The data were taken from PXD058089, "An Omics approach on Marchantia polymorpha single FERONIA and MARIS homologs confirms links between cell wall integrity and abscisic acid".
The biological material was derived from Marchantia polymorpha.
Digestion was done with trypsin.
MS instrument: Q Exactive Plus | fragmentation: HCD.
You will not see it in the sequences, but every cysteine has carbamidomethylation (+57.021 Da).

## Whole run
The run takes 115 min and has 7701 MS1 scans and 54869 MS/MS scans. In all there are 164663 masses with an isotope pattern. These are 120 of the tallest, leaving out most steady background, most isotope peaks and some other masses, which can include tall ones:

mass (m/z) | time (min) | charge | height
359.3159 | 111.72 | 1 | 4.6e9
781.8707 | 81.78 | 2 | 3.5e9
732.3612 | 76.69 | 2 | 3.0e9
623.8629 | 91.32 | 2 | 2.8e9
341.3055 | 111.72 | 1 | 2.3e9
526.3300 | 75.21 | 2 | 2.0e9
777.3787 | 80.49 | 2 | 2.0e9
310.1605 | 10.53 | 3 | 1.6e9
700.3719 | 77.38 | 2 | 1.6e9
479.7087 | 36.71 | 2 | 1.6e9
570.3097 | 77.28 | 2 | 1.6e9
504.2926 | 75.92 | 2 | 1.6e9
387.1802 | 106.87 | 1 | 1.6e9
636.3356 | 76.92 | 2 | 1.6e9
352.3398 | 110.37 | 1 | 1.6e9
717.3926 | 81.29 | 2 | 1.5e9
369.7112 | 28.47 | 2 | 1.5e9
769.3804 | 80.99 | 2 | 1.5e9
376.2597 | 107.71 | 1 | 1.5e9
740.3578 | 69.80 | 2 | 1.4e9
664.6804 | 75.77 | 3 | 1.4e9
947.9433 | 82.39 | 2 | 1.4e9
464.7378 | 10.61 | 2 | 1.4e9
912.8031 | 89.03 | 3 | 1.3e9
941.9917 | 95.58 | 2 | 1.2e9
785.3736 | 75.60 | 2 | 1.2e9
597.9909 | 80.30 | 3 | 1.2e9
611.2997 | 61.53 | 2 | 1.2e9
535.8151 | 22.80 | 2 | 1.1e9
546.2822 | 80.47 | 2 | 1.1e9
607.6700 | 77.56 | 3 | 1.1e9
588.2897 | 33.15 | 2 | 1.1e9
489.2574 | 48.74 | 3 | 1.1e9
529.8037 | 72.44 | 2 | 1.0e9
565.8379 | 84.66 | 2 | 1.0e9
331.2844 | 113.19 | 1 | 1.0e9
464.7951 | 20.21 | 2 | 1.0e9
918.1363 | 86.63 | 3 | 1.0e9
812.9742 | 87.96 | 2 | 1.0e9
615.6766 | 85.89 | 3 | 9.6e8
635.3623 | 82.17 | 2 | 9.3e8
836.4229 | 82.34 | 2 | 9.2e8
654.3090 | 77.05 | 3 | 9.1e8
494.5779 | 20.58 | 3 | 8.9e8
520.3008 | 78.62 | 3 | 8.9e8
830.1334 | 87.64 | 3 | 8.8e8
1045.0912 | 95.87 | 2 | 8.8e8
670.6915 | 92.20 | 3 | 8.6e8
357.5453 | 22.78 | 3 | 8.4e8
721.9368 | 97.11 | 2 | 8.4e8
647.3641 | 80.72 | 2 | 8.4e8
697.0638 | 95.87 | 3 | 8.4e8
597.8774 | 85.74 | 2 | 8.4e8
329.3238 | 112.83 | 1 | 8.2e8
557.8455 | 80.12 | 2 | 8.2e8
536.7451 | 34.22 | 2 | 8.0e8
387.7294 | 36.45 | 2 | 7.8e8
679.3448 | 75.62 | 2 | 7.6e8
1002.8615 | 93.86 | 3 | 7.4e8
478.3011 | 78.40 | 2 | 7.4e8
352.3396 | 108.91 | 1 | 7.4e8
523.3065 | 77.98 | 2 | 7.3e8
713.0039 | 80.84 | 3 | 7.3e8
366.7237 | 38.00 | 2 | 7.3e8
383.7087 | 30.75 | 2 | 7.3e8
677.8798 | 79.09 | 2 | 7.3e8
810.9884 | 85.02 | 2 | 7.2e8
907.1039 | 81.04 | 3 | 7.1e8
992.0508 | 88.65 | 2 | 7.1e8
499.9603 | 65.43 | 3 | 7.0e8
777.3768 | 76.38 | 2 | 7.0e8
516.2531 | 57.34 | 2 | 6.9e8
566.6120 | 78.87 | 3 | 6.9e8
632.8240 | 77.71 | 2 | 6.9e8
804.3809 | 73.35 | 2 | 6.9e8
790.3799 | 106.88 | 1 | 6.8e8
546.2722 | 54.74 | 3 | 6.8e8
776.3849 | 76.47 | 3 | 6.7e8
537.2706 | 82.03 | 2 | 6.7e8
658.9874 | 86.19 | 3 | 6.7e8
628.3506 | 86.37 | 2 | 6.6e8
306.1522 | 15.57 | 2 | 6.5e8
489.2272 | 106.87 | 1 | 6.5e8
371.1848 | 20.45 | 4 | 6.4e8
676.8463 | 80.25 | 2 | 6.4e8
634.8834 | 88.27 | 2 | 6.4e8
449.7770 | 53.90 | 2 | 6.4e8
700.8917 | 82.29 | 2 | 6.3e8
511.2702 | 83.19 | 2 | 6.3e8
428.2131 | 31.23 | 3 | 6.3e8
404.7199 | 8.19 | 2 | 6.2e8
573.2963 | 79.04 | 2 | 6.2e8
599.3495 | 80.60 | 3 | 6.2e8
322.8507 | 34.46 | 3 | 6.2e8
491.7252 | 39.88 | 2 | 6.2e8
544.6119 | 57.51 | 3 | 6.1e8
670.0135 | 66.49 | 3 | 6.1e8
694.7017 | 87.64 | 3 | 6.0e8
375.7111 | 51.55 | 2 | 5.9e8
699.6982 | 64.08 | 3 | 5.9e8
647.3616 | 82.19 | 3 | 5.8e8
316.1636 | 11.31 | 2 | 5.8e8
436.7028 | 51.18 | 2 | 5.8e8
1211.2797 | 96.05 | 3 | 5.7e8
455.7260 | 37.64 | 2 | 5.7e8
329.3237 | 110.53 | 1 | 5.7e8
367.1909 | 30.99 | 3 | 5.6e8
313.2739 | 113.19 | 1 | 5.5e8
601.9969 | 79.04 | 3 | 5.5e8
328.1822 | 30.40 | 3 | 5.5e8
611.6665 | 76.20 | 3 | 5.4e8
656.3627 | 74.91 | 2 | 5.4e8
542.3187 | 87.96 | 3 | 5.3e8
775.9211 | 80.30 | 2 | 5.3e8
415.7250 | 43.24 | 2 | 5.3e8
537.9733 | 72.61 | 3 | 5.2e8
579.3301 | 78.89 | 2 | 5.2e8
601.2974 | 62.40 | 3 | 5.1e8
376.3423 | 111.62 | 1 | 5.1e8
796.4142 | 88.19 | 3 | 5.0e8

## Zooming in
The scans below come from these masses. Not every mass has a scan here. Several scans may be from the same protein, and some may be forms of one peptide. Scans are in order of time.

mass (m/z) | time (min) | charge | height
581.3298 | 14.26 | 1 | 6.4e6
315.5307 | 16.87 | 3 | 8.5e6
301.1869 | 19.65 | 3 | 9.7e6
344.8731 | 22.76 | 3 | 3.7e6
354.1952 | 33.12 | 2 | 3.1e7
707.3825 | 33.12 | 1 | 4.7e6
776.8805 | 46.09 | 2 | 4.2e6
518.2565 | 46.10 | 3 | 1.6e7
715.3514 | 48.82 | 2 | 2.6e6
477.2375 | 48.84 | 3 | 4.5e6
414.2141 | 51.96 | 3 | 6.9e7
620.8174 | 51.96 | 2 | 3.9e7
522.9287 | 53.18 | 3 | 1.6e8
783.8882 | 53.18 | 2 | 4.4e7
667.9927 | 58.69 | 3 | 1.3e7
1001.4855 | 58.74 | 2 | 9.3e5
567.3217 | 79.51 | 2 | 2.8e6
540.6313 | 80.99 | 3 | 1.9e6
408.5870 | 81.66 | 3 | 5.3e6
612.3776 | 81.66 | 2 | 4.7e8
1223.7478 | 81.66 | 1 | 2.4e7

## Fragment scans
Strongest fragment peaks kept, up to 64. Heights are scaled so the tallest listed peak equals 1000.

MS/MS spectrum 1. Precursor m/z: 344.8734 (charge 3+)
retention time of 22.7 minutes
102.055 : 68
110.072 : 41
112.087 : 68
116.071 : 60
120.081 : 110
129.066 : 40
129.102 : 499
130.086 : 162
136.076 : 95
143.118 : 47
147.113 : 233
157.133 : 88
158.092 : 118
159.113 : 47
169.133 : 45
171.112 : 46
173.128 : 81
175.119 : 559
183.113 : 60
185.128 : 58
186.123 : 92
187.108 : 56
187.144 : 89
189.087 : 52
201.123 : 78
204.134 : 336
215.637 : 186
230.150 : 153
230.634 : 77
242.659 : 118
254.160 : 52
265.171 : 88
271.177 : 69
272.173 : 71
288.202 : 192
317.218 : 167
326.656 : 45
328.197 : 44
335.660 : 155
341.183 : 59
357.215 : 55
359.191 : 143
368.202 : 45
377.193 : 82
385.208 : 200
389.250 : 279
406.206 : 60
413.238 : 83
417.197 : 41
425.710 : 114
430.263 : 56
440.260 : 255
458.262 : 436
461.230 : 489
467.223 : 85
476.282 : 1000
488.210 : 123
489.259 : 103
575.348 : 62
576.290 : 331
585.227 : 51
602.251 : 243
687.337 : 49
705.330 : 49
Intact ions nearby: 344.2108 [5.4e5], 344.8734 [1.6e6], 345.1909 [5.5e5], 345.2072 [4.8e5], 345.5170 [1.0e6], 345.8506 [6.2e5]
Peak annotations: 175.119 [y1+ +R], 288.202 [y2+ +L], 389.250 [y3+ +T], 476.282 [y4+ +S], 575.348 [y5+ +V], 230.150 [b2+ +TK], 359.191 [b3+ +E], 458.262 [b4+ +V], 158.092 [y1-NH3+], 271.177 [y2-NH3+], 186.123 [y3-H2O++], 341.183 [b3-H2O+], 430.263 [a4+], 357.215 [internal KEV], 102.055 [Imm-E], 112.087 [Imm-R-NH3]
Candidate: TKEVVSTLR
Estimated confidence: firm, 99%

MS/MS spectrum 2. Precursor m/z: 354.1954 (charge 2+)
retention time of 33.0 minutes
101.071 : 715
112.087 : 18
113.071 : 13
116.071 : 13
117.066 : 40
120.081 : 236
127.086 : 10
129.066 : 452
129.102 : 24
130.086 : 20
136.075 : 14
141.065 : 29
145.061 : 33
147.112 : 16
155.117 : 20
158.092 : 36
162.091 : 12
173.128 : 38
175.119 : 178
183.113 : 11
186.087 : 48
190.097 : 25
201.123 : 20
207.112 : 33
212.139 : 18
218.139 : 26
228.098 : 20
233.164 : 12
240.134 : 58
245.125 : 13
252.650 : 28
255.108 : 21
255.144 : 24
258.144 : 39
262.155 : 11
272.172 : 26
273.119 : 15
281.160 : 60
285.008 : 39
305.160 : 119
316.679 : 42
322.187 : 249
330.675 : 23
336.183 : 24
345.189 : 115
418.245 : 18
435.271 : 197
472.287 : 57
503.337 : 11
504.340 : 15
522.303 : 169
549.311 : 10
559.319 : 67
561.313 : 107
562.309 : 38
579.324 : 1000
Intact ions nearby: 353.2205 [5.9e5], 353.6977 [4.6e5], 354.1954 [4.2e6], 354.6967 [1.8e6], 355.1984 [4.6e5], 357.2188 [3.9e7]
Peak annotations: 175.119 [y1+ +R], 322.187 [y2+ +F], 435.271 [y3+ +I], 522.303 [y4+ +S], 579.324 [y5+ +G], 129.066 [b2+ +GA], 186.087 [b3+ +G], 273.119 [b4+ +S], 305.160 [y2-NH3+], 418.245 [y3-NH3+], 252.650 [y4-H2O++], 561.313 [y5-H2O+], 281.160 [y5-H2O++], 316.679 [y6-H2O++], 255.108 [b4-H2O+], 101.071 [a2+], 158.092 [a3+], 245.125 [a4+], 345.189 [prec-H2O++], 117.066 [internal GS-CO], 145.061 [internal GS], 173.128 [internal SI-CO], 183.113 [internal SI-H2O], 201.123 [internal SI], 240.134 [internal GSI-H2O], 258.144 [internal GSI], 112.087 [Imm-R-NH3], 120.081 [Imm-F]
Candidate: GAGSIFR
Estimated confidence: firm, 99%

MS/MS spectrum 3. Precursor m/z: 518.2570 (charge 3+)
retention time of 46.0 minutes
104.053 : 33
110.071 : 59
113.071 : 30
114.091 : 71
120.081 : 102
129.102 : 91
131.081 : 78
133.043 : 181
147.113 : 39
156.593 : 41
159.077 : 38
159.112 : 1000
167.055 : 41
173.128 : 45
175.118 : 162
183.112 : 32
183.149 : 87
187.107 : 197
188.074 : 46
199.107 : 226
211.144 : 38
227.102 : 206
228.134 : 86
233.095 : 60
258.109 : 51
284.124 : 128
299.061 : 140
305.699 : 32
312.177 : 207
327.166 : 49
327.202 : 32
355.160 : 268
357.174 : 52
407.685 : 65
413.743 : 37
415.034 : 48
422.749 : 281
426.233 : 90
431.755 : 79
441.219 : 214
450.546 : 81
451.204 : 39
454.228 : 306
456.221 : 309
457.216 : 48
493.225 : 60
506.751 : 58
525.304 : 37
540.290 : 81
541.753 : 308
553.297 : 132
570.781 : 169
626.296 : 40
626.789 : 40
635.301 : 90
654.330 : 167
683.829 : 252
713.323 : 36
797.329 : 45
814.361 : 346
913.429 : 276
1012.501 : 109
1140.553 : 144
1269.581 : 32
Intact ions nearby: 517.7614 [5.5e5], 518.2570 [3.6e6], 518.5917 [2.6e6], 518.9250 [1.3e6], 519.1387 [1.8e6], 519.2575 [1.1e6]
Peak annotations: 175.118 [y1+ +R], 312.177 [y2+ +H], 156.593 [y2++], 441.219 [y3+ +E], 540.290 [y4+ +V], 654.330 [y5+ +N], 814.361 [y6+ +C], 407.685 [y6++], 913.429 [y7+ +V], 457.216 [y7++], 1012.501 [y8+ +V], 506.751 [y8++], 1140.553 [y10+ +GA], 570.781 [y10++], 635.301 [y11++ +E], 683.829 [y12++ +P], 456.221 [y12+++], 187.107 [b2+ +SV], 797.329 [y6-NH3+], 626.296 [y11-H2O++], 626.789 [y11-NH3++], 159.112 [a2+], 199.107 [internal PE-CO], 227.102 [internal PE], 228.134 [internal GAV], 258.109 [internal EGA], 284.124 [internal PEG], 327.202 [internal GAVV], 355.160 [internal PEGA], 357.174 [internal EGAV], 454.228 [internal PEGAV], 553.297 [internal PEGAVV], 110.071 [Imm-H], 133.043 [Imm-C(cam)]
Candidate: SVPEGAVVCNVEHR
Estimated confidence: firm, 99%

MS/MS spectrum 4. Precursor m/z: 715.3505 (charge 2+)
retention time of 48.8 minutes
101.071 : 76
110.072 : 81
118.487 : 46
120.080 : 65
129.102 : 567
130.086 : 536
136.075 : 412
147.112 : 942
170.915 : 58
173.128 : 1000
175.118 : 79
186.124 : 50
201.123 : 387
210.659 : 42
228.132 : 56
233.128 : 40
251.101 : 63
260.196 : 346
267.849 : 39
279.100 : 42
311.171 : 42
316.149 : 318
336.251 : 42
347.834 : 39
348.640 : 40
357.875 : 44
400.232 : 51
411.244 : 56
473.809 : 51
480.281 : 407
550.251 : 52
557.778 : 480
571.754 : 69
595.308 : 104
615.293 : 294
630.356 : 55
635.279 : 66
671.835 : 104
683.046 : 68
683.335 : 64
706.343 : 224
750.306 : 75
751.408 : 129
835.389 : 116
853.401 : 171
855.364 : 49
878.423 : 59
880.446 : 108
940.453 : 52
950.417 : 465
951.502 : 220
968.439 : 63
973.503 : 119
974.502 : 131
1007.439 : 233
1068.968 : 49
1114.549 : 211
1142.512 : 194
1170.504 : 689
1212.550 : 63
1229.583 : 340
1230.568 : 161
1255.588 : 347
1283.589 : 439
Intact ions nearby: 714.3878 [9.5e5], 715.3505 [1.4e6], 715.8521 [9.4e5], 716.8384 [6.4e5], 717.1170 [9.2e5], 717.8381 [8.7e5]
Peak annotations: 147.112 [y1+ +K], 260.196 [y2+ +I], 480.281 [y4+ +GY], 595.308 [y5+ +N(+0.98)], 751.408 [y6+ +R], 880.446 [y7+ +E], 1114.549 [y9+ +YA], 557.778 [y9++], 1229.583 [y10+ +D], 615.293 [y10++], 671.835 [y11++ +L], 201.123 [b2+ +SL], 316.149 [b3+ +D], 550.251 [b5+ +YA], 835.389 [b7+ +ER], 950.417 [b8+ +N(+0.98)], 1007.439 [b9+ +G], 1170.504 [b10+ +Y], 1283.589 [b11+ +I], 129.102 [y1-H2O+], 130.086 [y1-NH3+], 1212.550 [y10-NH3+], 173.128 [a2+], 1142.512 [a10+], 1255.588 [a11+], 706.343 [prec-H2O++], 136.075 [Imm-Y]
Candidate: SLDYAERN(+0.98)GYIK
Estimated confidence: firm, 99%

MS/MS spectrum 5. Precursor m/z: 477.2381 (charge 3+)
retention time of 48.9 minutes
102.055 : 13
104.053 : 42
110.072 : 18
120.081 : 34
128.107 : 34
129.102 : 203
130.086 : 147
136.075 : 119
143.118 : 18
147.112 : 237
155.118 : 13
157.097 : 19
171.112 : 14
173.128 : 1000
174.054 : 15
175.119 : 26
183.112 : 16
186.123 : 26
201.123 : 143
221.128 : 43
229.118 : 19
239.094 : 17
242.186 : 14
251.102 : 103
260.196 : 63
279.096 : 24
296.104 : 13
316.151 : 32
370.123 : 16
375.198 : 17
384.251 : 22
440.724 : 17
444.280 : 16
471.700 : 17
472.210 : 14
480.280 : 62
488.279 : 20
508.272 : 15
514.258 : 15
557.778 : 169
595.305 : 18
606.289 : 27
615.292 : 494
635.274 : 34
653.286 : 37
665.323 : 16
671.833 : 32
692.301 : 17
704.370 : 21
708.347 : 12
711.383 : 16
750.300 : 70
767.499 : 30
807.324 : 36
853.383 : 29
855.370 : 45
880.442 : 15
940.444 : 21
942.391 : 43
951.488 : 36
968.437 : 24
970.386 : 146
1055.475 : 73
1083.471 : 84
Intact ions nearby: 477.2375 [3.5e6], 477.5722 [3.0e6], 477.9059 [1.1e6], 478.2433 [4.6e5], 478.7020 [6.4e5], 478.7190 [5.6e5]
Same neutral mass as scan 4, at another charge and at about the same time. The peaks in common include scan 4's y1+, y2+, y4+, y5+, y7+, y9++, y10++ and y11++.
Peak annotations: 147.112 [y1+ +K], 260.196 [y2+ +I], 480.280 [y4+ +GY], 595.305 [y5+ +N(+0.98)], 880.442 [y7+ +ER], 440.724 [y7++], 951.488 [y8+ +A], 557.778 [y9++ +Y], 615.292 [y10++ +D], 671.833 [y11++ +L], 201.123 [b2+ +SL], 316.151 [b3+ +D], 129.102 [y1-H2O+], 130.086 [y1-NH3+], 242.186 [y2-H2O+], 606.289 [y10-H2O++], 183.112 [b2-H2O+], 173.128 [a2+], 229.118 [internal LD], 251.102 [internal DY-CO], 279.096 [internal DY], 472.210 [internal AERN(+0.98)], 102.055 [Imm-E], 136.075 [Imm-Y]
Candidate: SLDYAERN(+0.98)GYIK
Estimated confidence: firm, 99%

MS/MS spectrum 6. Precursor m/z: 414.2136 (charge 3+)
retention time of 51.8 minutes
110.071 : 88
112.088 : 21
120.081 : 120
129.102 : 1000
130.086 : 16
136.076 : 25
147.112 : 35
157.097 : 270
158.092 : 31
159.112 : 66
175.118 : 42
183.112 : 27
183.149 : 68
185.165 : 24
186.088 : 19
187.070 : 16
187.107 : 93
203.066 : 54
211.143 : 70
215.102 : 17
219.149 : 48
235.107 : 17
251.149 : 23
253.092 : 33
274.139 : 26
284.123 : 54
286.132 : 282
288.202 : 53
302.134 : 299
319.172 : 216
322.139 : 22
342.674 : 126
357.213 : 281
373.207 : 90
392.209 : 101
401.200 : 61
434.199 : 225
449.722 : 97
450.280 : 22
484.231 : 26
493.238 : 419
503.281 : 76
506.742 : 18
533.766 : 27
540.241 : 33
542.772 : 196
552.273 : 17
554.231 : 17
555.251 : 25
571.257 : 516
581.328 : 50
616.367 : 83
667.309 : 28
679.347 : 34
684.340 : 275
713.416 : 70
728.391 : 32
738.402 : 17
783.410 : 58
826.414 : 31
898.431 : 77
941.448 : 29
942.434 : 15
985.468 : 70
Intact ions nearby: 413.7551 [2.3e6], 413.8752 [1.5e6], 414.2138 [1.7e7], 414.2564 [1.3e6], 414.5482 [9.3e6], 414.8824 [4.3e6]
Peak annotations: 175.118 [y1+ +R], 319.172 [y3+ +SG], 434.199 [y4+ +D], 571.257 [y5+ +H], 286.132 [y5++], 684.340 [y6+ +I], 342.674 [y6++], 783.410 [y7+ +V], 392.209 [y7++], 898.431 [y8+ +D], 449.722 [y8++], 985.468 [y9+ +S], 493.238 [y9++], 542.772 [y10++ +V], 157.097 [b2+ +GV], 533.766 [b11++], 158.092 [y1-NH3+], 554.231 [y5-NH3+], 667.309 [y6-NH3+], 484.231 [y9-H2O++], 129.102 [a2+], 159.112 [internal VS-CO], 187.107 [internal VS], 203.066 [internal SD], 215.102 [internal DV], 251.149 [internal IH], 253.092 [internal HD], 284.123 [internal VSD-H2O], 302.134 [internal VSD], 401.200 [internal VVSD], 110.071 [Imm-H], 112.088 [Imm-R-NH3]
Candidate: GVVSDVIHDSGR
Estimated confidence: firm, 99%

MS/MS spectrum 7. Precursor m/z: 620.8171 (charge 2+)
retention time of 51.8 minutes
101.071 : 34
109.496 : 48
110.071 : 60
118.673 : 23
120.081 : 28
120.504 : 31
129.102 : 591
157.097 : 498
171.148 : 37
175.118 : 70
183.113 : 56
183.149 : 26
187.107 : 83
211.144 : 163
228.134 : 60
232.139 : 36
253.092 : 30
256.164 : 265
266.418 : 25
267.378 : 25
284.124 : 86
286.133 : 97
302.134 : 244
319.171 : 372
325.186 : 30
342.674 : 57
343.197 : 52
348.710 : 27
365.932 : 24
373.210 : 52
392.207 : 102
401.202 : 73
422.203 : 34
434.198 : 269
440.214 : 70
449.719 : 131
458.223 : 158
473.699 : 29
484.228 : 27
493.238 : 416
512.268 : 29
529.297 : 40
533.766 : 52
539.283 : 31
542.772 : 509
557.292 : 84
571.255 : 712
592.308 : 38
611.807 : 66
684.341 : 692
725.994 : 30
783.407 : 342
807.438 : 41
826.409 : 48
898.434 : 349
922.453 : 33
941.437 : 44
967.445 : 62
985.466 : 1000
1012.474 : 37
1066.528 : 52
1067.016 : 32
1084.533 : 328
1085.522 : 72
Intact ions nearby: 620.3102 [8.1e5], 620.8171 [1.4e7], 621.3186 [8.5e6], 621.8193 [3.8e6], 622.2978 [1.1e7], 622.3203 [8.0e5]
The same neutral mass as scan 6, in a different charge state and at about the same time. Shared peaks include scan 6's y6++, y7+, y7++, y8+, y8++, y9+, y9++ and y10++.
Peak annotations: 175.118 [y1+ +R], 232.139 [y2+ +G], 319.171 [y3+ +S], 434.198 [y4+ +D], 571.255 [y5+ +H], 684.341 [y6+ +I], 342.674 [y6++], 783.407 [y7+ +V], 392.207 [y7++], 898.434 [y8+ +D], 449.719 [y8++], 985.466 [y9+ +S], 493.238 [y9++], 1084.533 [y10+ +V], 542.772 [y10++], 592.308 [y11++ +V], 157.097 [b2+ +GV], 256.164 [b3+ +V], 343.197 [b4+ +S], 458.223 [b5+ +D], 557.292 [b6+ +V], 807.438 [b8+ +IH], 922.453 [b9+ +D], 484.228 [y9-H2O++], 325.186 [b4-H2O+], 440.214 [b5-H2O+], 539.283 [b6-H2O+], 129.102 [a2+], 529.297 [a6+], 611.807 [prec-H2O++], 187.107 [internal VS], 253.092 [internal HD], 284.124 [internal VSD-H2O], 302.134 [internal VSD], 401.202 [internal VVSD], 110.071 [Imm-H]
Candidate: GVVSDVIHDSGR
Estimated confidence: firm, 99%

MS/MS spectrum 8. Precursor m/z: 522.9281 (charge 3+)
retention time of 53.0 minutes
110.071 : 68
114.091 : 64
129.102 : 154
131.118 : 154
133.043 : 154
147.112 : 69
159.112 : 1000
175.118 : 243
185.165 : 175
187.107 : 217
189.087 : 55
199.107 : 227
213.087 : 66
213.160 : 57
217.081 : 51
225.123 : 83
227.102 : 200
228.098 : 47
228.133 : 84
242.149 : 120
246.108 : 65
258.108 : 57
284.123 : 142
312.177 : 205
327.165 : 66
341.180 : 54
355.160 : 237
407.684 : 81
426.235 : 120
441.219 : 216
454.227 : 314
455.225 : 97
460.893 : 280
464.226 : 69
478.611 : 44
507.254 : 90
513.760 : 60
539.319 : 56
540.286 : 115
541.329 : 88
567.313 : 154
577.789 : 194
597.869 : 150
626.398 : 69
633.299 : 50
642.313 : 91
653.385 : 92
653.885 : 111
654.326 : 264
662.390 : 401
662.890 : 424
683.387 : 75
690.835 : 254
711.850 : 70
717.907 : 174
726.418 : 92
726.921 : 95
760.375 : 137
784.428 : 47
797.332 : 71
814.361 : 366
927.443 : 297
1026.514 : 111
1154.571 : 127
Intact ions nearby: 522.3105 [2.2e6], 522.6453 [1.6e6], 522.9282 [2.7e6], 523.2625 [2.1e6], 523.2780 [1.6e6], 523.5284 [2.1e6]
Peak annotations: 175.118 [y1+ +R], 312.177 [y2+ +H], 441.219 [y3+ +E], 540.286 [y4+ +V], 654.326 [y5+ +N], 814.361 [y6+ +C], 407.684 [y6++], 927.443 [y7+ +I], 464.226 [y7++], 1026.514 [y8+ +V], 513.760 [y8++], 1154.571 [y10+ +GA], 577.789 [y10++], 642.313 [y11++ +E], 690.835 [y12++ +P], 460.893 [y12+++], 187.107 [b2+ +SV], 797.332 [y6-NH3+], 455.225 [y7-H2O++], 633.299 [y11-H2O++], 159.112 [a2+], 185.165 [internal VI-CO], 199.107 [internal PE-CO], 213.160 [internal VI], 227.102 [internal PE], 228.133 [internal GAV], 258.108 [internal EGA], 284.123 [internal PEG], 355.160 [internal PEGA], 454.227 [internal PEGAV], 567.313 [internal PEGAVI], 110.071 [Imm-H], 133.043 [Imm-C(cam)]
Candidate: SVPEGAVICNVEHR
Estimated confidence: firm, 99%

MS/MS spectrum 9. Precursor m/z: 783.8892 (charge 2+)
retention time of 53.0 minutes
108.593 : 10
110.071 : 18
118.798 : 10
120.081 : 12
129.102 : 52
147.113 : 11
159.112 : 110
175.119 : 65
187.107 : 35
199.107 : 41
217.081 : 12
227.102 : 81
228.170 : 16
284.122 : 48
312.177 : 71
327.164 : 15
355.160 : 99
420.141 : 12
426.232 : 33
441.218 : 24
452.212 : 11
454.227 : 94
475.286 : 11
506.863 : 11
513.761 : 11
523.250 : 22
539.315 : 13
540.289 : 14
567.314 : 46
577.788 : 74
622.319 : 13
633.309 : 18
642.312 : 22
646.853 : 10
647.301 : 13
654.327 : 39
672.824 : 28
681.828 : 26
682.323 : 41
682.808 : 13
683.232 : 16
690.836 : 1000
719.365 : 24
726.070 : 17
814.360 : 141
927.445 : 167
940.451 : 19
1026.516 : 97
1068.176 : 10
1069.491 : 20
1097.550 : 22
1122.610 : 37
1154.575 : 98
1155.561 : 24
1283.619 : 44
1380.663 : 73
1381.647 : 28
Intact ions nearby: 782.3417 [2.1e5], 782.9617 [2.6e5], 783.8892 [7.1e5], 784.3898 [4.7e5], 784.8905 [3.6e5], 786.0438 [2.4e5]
Same neutral mass as scan 8, in a different charge state and at about the same time. Recurring here: scan 8's y6+, y7+, y8+, y8++, y10+, y10++, y11++ and y12++.
Peak annotations: 175.119 [y1+ +R], 312.177 [y2+ +H], 441.218 [y3+ +E], 540.289 [y4+ +V], 654.327 [y5+ +N], 814.360 [y6+ +C], 927.445 [y7+ +I], 1026.516 [y8+ +V], 513.761 [y8++], 1097.550 [y9+ +A], 1154.575 [y10+ +G], 577.788 [y10++], 1283.619 [y11+ +E], 642.312 [y11++], 1380.663 [y12+ +P], 690.836 [y12++], 187.107 [b2+ +SV], 633.309 [y11-H2O++], 681.828 [y12-H2O++], 682.323 [y12-NH3++], 452.212 [b5-H2O+], 523.250 [b6-H2O+], 622.319 [b7-H2O+], 159.112 [a2+], 199.107 [internal PE-CO], 227.102 [internal PE], 284.122 [internal PEG], 355.160 [internal PEGA], 454.227 [internal PEGAV], 567.314 [internal PEGAVI], 110.071 [Imm-H]
Candidate: SVPEGAVICNVEHR
Estimated confidence: firm, 99%

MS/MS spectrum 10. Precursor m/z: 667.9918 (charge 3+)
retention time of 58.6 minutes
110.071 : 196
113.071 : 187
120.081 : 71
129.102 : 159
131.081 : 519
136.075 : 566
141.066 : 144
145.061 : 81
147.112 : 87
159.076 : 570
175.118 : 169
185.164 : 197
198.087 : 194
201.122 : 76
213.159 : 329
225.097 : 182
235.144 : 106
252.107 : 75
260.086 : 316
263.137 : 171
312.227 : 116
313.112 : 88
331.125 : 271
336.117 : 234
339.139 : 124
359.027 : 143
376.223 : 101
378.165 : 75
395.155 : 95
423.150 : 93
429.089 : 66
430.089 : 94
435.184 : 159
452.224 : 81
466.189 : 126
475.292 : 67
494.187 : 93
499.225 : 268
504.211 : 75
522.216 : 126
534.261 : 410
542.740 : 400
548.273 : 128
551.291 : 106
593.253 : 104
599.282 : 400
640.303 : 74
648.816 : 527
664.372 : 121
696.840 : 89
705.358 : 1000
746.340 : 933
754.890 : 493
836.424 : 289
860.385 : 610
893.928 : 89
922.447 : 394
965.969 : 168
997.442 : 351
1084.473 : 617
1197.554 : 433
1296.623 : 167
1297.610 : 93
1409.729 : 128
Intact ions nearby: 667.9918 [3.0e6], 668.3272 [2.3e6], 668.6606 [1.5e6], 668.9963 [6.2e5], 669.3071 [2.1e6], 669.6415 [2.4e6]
Peak annotations: 175.118 [y1+ +R], 534.261 [y5+], 746.340 [y7+ +PD], 860.385 [y8+ +N], 997.442 [y9+ +H], 499.225 [y9++], 1084.473 [y10+ +S], 542.740 [y10++], 1197.554 [y11+ +I], 599.282 [y11++], 1296.623 [y12+ +V], 648.816 [y12++], 705.358 [y13++ +I], 754.890 [y14++ +V], 836.424 [y15++ +Y], 922.447 [y17++ +GD], 965.969 [y18++ +S], 159.076 [b2+ +AS], 331.125 [b4+ +GD], 494.187 [b5+ +Y], 593.253 [b6+ +V], 640.303 [y12-NH3++], 696.840 [y13-NH3++], 141.066 [b2-H2O+], 198.087 [b3-H2O+], 313.112 [b4-H2O+], 131.081 [a2+], 466.189 [a5+], 145.061 [internal SG], 185.164 [internal VI-CO], 201.122 [internal IS], 213.159 [internal VI], 225.097 [internal SH], 235.144 [internal YV-CO], 252.107 [internal HN], 260.086 [internal SGD], 263.137 [internal YV], 312.227 [internal VIV], 336.117 [internal GDY], 339.139 [internal SHN], 376.223 [internal YVI], 378.165 [internal DYV], 423.150 [internal SGDY], 435.184 [internal GDYV], 452.224 [internal ISHN], 475.292 [internal YVIV], 110.071 [Imm-H], 136.075 [Imm-Y]
Candidate: ASGDYVIVISHNPDNGTSR
Estimated confidence: firm, 99%

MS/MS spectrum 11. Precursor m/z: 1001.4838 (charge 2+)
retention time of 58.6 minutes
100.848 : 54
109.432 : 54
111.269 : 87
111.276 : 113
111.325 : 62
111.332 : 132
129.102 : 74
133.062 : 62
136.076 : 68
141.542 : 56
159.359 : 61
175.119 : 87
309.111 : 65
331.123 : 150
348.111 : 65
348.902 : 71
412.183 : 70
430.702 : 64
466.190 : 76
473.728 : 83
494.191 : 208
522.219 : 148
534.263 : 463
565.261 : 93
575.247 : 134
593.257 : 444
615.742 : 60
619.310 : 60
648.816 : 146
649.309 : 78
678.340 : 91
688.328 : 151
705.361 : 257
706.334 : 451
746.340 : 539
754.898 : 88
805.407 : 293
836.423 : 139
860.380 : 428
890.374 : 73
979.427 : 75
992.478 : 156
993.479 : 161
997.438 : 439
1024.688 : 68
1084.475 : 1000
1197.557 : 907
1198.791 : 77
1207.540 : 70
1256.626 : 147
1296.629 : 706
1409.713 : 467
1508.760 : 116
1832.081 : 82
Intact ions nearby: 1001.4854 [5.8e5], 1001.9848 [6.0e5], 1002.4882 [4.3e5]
The same neutral mass as scan 10, at another charge and at about the same time. The peaks in common include scan 10's y9+, y10+, y11+, y12+, y12++, y13++, y14++ and y15++.
Peak annotations: 175.119 [y1+ +R], 534.263 [y5+], 746.340 [y7+ +PD], 860.380 [y8+ +N], 997.438 [y9+ +H], 1084.475 [y10+ +S], 1197.557 [y11+ +I], 1296.629 [y12+ +V], 648.816 [y12++], 1409.713 [y13+ +I], 705.361 [y13++], 1508.760 [y14+ +V], 754.898 [y14++], 836.423 [y15++ +Y], 331.123 [b4+], 494.191 [b5+ +Y], 593.257 [b6+ +V], 706.334 [b7+ +I], 805.407 [b8+ +V], 1256.626 [b12+], 979.427 [y9-H2O+], 575.247 [b6-H2O+], 688.328 [b7-H2O+], 466.190 [a5+], 565.261 [a6+], 678.340 [a7+], 992.478 [prec-H2O++], 136.076 [Imm-Y]
Candidate: ASGDYVIVISHNPDNGTSR
Estimated confidence: firm, 99%

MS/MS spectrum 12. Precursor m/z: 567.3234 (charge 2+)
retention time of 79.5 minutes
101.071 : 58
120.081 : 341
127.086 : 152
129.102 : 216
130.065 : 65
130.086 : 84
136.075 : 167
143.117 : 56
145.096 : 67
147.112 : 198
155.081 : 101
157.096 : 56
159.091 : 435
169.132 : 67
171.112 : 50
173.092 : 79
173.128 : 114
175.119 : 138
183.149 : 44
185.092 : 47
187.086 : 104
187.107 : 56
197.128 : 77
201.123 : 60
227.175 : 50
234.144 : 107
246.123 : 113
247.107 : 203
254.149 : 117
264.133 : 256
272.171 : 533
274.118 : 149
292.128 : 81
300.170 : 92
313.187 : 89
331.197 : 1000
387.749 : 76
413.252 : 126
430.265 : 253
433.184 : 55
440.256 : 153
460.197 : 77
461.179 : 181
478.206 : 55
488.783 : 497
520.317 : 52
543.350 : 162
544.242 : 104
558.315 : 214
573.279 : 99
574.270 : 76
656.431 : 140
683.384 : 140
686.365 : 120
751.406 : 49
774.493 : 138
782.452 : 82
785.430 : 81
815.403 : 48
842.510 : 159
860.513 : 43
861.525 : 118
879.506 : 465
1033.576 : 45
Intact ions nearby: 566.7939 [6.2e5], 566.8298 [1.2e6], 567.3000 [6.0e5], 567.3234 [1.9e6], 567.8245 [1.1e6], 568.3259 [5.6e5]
Peak annotations: 147.112 [y1+ +K], 234.144 [y2+ +S], 331.197 [y3+ +P], 430.265 [y4+ +V], 543.350 [y5+ +I], 656.431 [y6+ +I], 842.510 [y7+ +W], 292.128 [b2+ +QY], 478.206 [b3+ +W], 129.102 [y1-H2O+], 130.086 [y1-NH3+], 313.187 [y3-H2O+], 274.118 [b2-H2O+], 460.197 [b3-H2O+], 461.179 [b3-NH3+], 573.279 [b4-H2O+], 574.270 [b4-NH3+], 686.365 [b5-H2O+], 785.430 [b6-H2O+], 101.071 [a1+], 264.133 [a2+], 558.315 [prec-H2O++], 157.096 [internal PS-CO], 169.132 [internal VP-CO], 185.092 [internal PS], 197.128 [internal VP], 227.175 [internal II], 300.170 [internal WI], 413.252 [internal WII], 136.075 [Imm-Y], 159.091 [Imm-W]
Candidate: QYWIIVPSK
Estimated confidence: firm, 99%

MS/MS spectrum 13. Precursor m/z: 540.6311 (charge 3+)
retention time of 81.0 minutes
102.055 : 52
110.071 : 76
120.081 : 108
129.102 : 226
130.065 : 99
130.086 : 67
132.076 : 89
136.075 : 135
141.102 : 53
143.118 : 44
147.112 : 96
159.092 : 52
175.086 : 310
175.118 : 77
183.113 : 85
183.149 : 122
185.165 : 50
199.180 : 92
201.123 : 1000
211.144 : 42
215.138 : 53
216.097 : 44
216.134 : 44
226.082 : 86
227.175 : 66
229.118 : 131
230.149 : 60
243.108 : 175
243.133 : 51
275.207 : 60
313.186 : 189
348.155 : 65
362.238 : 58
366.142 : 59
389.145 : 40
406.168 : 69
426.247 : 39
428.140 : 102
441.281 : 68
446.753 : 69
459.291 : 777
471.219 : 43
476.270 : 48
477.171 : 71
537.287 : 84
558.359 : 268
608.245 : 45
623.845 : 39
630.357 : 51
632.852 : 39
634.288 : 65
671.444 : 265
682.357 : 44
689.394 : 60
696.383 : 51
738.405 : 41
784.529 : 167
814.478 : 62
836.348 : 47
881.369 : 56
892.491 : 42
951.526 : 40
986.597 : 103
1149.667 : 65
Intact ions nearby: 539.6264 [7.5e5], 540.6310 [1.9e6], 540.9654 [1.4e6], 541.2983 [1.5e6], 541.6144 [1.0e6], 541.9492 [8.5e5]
Peak annotations: 147.112 [y1+ +K], 275.207 [y2+ +K], 362.238 [y3+ +S], 459.291 [y4+ +P], 230.149 [y4++], 558.359 [y5+ +V], 671.444 [y6+ +I], 784.529 [y7+ +I], 986.597 [y8+ +W(+15.99)], 1149.667 [y9+ +Y], 696.383 [y11++ +NQ], 229.118 [b2+ +DL], 471.219 [b4+ +NQ], 634.288 [b5+ +Y], 836.348 [b6+ +W(+15.99)], 129.102 [y1-H2O+], 130.086 [y1-NH3+], 441.281 [y4-H2O+], 630.357 [y10-H2O++], 201.123 [a2+], 199.180 [internal II-CO], 216.134 [internal SK], 227.175 [internal II], 243.108 [internal NQ], 313.186 [internal PSK], 366.142 [internal YW(+15.99)], 406.168 [internal NQY], 608.245 [internal NQYW(+15.99)], 136.075 [Imm-Y], 159.092 [Imm-W]
Candidate: DLNQYW(+15.99)IIVPSKK
Estimated confidence: good, 90%

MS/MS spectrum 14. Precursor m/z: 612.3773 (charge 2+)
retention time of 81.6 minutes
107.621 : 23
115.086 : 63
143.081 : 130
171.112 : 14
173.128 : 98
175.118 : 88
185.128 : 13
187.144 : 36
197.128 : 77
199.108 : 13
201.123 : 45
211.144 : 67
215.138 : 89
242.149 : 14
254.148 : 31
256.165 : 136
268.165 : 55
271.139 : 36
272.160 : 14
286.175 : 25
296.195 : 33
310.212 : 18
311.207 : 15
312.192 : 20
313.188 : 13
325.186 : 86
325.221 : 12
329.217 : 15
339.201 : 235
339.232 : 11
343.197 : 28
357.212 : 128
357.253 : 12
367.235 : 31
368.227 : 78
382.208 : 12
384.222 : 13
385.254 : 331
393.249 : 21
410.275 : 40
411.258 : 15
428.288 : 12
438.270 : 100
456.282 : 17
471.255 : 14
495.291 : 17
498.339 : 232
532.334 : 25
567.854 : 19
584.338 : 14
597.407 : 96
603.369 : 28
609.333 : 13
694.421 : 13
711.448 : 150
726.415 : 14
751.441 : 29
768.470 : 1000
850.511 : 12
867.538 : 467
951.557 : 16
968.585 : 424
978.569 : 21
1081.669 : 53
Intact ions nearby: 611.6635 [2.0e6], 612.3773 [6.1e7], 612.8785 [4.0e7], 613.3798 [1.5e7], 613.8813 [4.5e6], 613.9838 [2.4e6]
Peak annotations: 175.118 [y1+ +R], 385.254 [y3+ +PL], 498.339 [y4+ +L], 597.407 [y5+ +V], 711.448 [y6+ +N], 768.470 [y7+ +G], 867.538 [y8+ +V], 968.585 [y9+ +T], 1081.669 [y10+ +L], 143.081 [b2+ +AA], 256.165 [b3+ +L], 357.212 [b4+ +T], 456.282 [b5+ +V], 726.415 [b8+ +GNV], 368.227 [y3-NH3+], 694.421 [y6-NH3+], 751.441 [y7-NH3+], 850.511 [y8-NH3+], 951.557 [y9-NH3+], 532.334 [y10-H2O++], 567.854 [y11-H2O++], 339.201 [b4-H2O+], 438.270 [b5-H2O+], 495.291 [b6-H2O+], 609.333 [b7-H2O+], 115.086 [a2+], 329.217 [a4+], 428.288 [a5+], 603.369 [prec-H2O++], 173.128 [internal TV-CO], 185.128 [internal AL], 187.144 [internal LT-CO], 197.128 [internal LT-H2O], 201.123 [internal TV], 211.144 [internal LP], 215.138 [internal LT], 268.165 [internal ALT-H2O], 271.139 [internal VGN], 286.175 [internal ALT], 310.212 [internal VLP], 384.222 [internal GNVL]
Candidate: AALTVGNVLPLR
Estimated confidence: firm, 99%

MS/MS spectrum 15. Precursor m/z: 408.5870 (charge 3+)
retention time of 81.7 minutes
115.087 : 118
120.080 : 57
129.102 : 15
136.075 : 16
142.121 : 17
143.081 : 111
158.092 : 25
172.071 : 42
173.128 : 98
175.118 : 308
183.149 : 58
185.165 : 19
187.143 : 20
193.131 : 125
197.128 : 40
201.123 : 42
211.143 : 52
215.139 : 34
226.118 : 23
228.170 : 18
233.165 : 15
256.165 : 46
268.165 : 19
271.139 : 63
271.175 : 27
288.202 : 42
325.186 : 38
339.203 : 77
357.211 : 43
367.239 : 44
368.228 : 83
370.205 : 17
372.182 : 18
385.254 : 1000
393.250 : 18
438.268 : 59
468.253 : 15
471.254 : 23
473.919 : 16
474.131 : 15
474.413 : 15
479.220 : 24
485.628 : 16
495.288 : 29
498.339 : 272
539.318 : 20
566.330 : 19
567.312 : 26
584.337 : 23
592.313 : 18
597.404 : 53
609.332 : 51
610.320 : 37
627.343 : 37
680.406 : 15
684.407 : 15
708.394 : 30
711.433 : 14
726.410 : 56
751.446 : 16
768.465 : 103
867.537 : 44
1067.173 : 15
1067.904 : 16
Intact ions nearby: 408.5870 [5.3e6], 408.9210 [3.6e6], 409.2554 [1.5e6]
The same neutral mass as scan 14, at another charge and at about the same time. The peaks in common include that scan's b4+, b8+, y1+, y3+, y4+, y5+, y7+ and y8+.
Peak annotations: 175.118 [y1+ +R], 288.202 [y2+ +L], 385.254 [y3+ +P], 193.131 [y3++], 498.339 [y4+ +L], 597.404 [y5+ +V], 768.465 [y7+ +GN], 867.537 [y8+ +V], 143.081 [b2+ +AA], 256.165 [b3+ +L], 357.211 [b4+ +T], 627.343 [b7+ +VGN], 726.410 [b8+ +V], 158.092 [y1-NH3+], 271.175 [y2-NH3+], 368.228 [y3-NH3+], 751.446 [y7-NH3+], 339.203 [b4-H2O+], 438.268 [b5-H2O+], 495.288 [b6-H2O+], 609.332 [b7-H2O+], 610.320 [b7-NH3+], 708.394 [b8-H2O+], 115.087 [a2+], 228.170 [a3+], 172.071 [internal GN], 173.128 [internal TV-CO], 183.149 [internal LP-CO], 187.143 [internal LT-CO], 197.128 [internal LT-H2O], 201.123 [internal TV], 211.143 [internal LP], 215.139 [internal LT], 271.139 [internal VGN], 370.205 [internal VGNV]
Candidate: AALTVGNVLPLR
Estimated confidence: firm, 99%

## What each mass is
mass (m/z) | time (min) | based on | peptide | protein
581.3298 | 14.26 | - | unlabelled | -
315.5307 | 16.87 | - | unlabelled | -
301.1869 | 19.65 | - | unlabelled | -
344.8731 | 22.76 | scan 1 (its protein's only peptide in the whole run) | TKEVVSTLR | F-actin-capping protein subunit beta (A0A176WTL7) (rests on one peptide)
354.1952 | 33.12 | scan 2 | GAGSIFR | Ribosomal protein L2 C-terminal domain-containing protein (A0A176WA27)
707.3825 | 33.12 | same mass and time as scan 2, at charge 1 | GAGSIFR | Ribosomal protein L2 C-terminal domain-containing protein (A0A176WA27)
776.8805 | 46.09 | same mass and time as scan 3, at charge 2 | SVPEGAVVCNVEHR | a variant or close relative of Ribosomal protein L2 C-terminal domain-containing protein (A0A176WA27)
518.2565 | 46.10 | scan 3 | SVPEGAVVCNVEHR | a variant or close relative of Ribosomal protein L2 C-terminal domain-containing protein (A0A176WA27)
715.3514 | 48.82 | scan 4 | SLDYAERN(+0.98)GYIK | Ribosomal protein L2 C-terminal domain-containing protein (A0A176WA27)
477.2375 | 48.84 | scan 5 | SLDYAERN(+0.98)GYIK | Ribosomal protein L2 C-terminal domain-containing protein (A0A176WA27)
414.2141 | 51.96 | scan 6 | GVVSDVIHDSGR | Ribosomal protein L2 C-terminal domain-containing protein (A0A176WA27)
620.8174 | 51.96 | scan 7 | GVVSDVIHDSGR | Ribosomal protein L2 C-terminal domain-containing protein (A0A176WA27)
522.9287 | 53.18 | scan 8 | SVPEGAVICNVEHR | Ribosomal protein L2 C-terminal domain-containing protein (A0A176WA27)
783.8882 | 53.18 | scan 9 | SVPEGAVICNVEHR | Ribosomal protein L2 C-terminal domain-containing protein (A0A176WA27)
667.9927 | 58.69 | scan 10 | ASGDYVIVISHNPDNGTSR | a variant or close relative of Ribosomal protein L2 C-terminal domain-containing protein (A0A176WA27)
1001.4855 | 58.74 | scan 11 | ASGDYVIVISHNPDNGTSR | a variant or close relative of Ribosomal protein L2 C-terminal domain-containing protein (A0A176WA27)
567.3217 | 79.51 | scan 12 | QYWIIVPSK | Ricin B lectin domain-containing protein (A0A176VUP4)
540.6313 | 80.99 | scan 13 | DLNQYW(+15.99)IIVPSKK | Ricin B lectin domain-containing protein (A0A176VUP4)
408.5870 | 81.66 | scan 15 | AALTVGNVLPLR | Ribosomal protein L2 C-terminal domain-containing protein (A0A176WA27)
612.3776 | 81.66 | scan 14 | AALTVGNVLPLR | Ribosomal protein L2 C-terminal domain-containing protein (A0A176WA27)
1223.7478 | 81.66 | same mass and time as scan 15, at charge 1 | AALTVGNVLPLR | Ribosomal protein L2 C-terminal domain-containing protein (A0A176WA27)

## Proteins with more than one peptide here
- Scans 2, 3, 4, 5, 6, 7, 8, 9, 10, 11, 14 and 15: 7 peptides of Ribosomal protein L2 C-terminal domain-containing protein (AXG93_3114s1150, A0A176WA27) or of its close relatives.
- Scans 12 and 13: 2 peptides of Ricin B lectin domain-containing protein (AXG93_4079s1000, A0A176VUP4). These scans cover residues 325-337 of its 393 residues.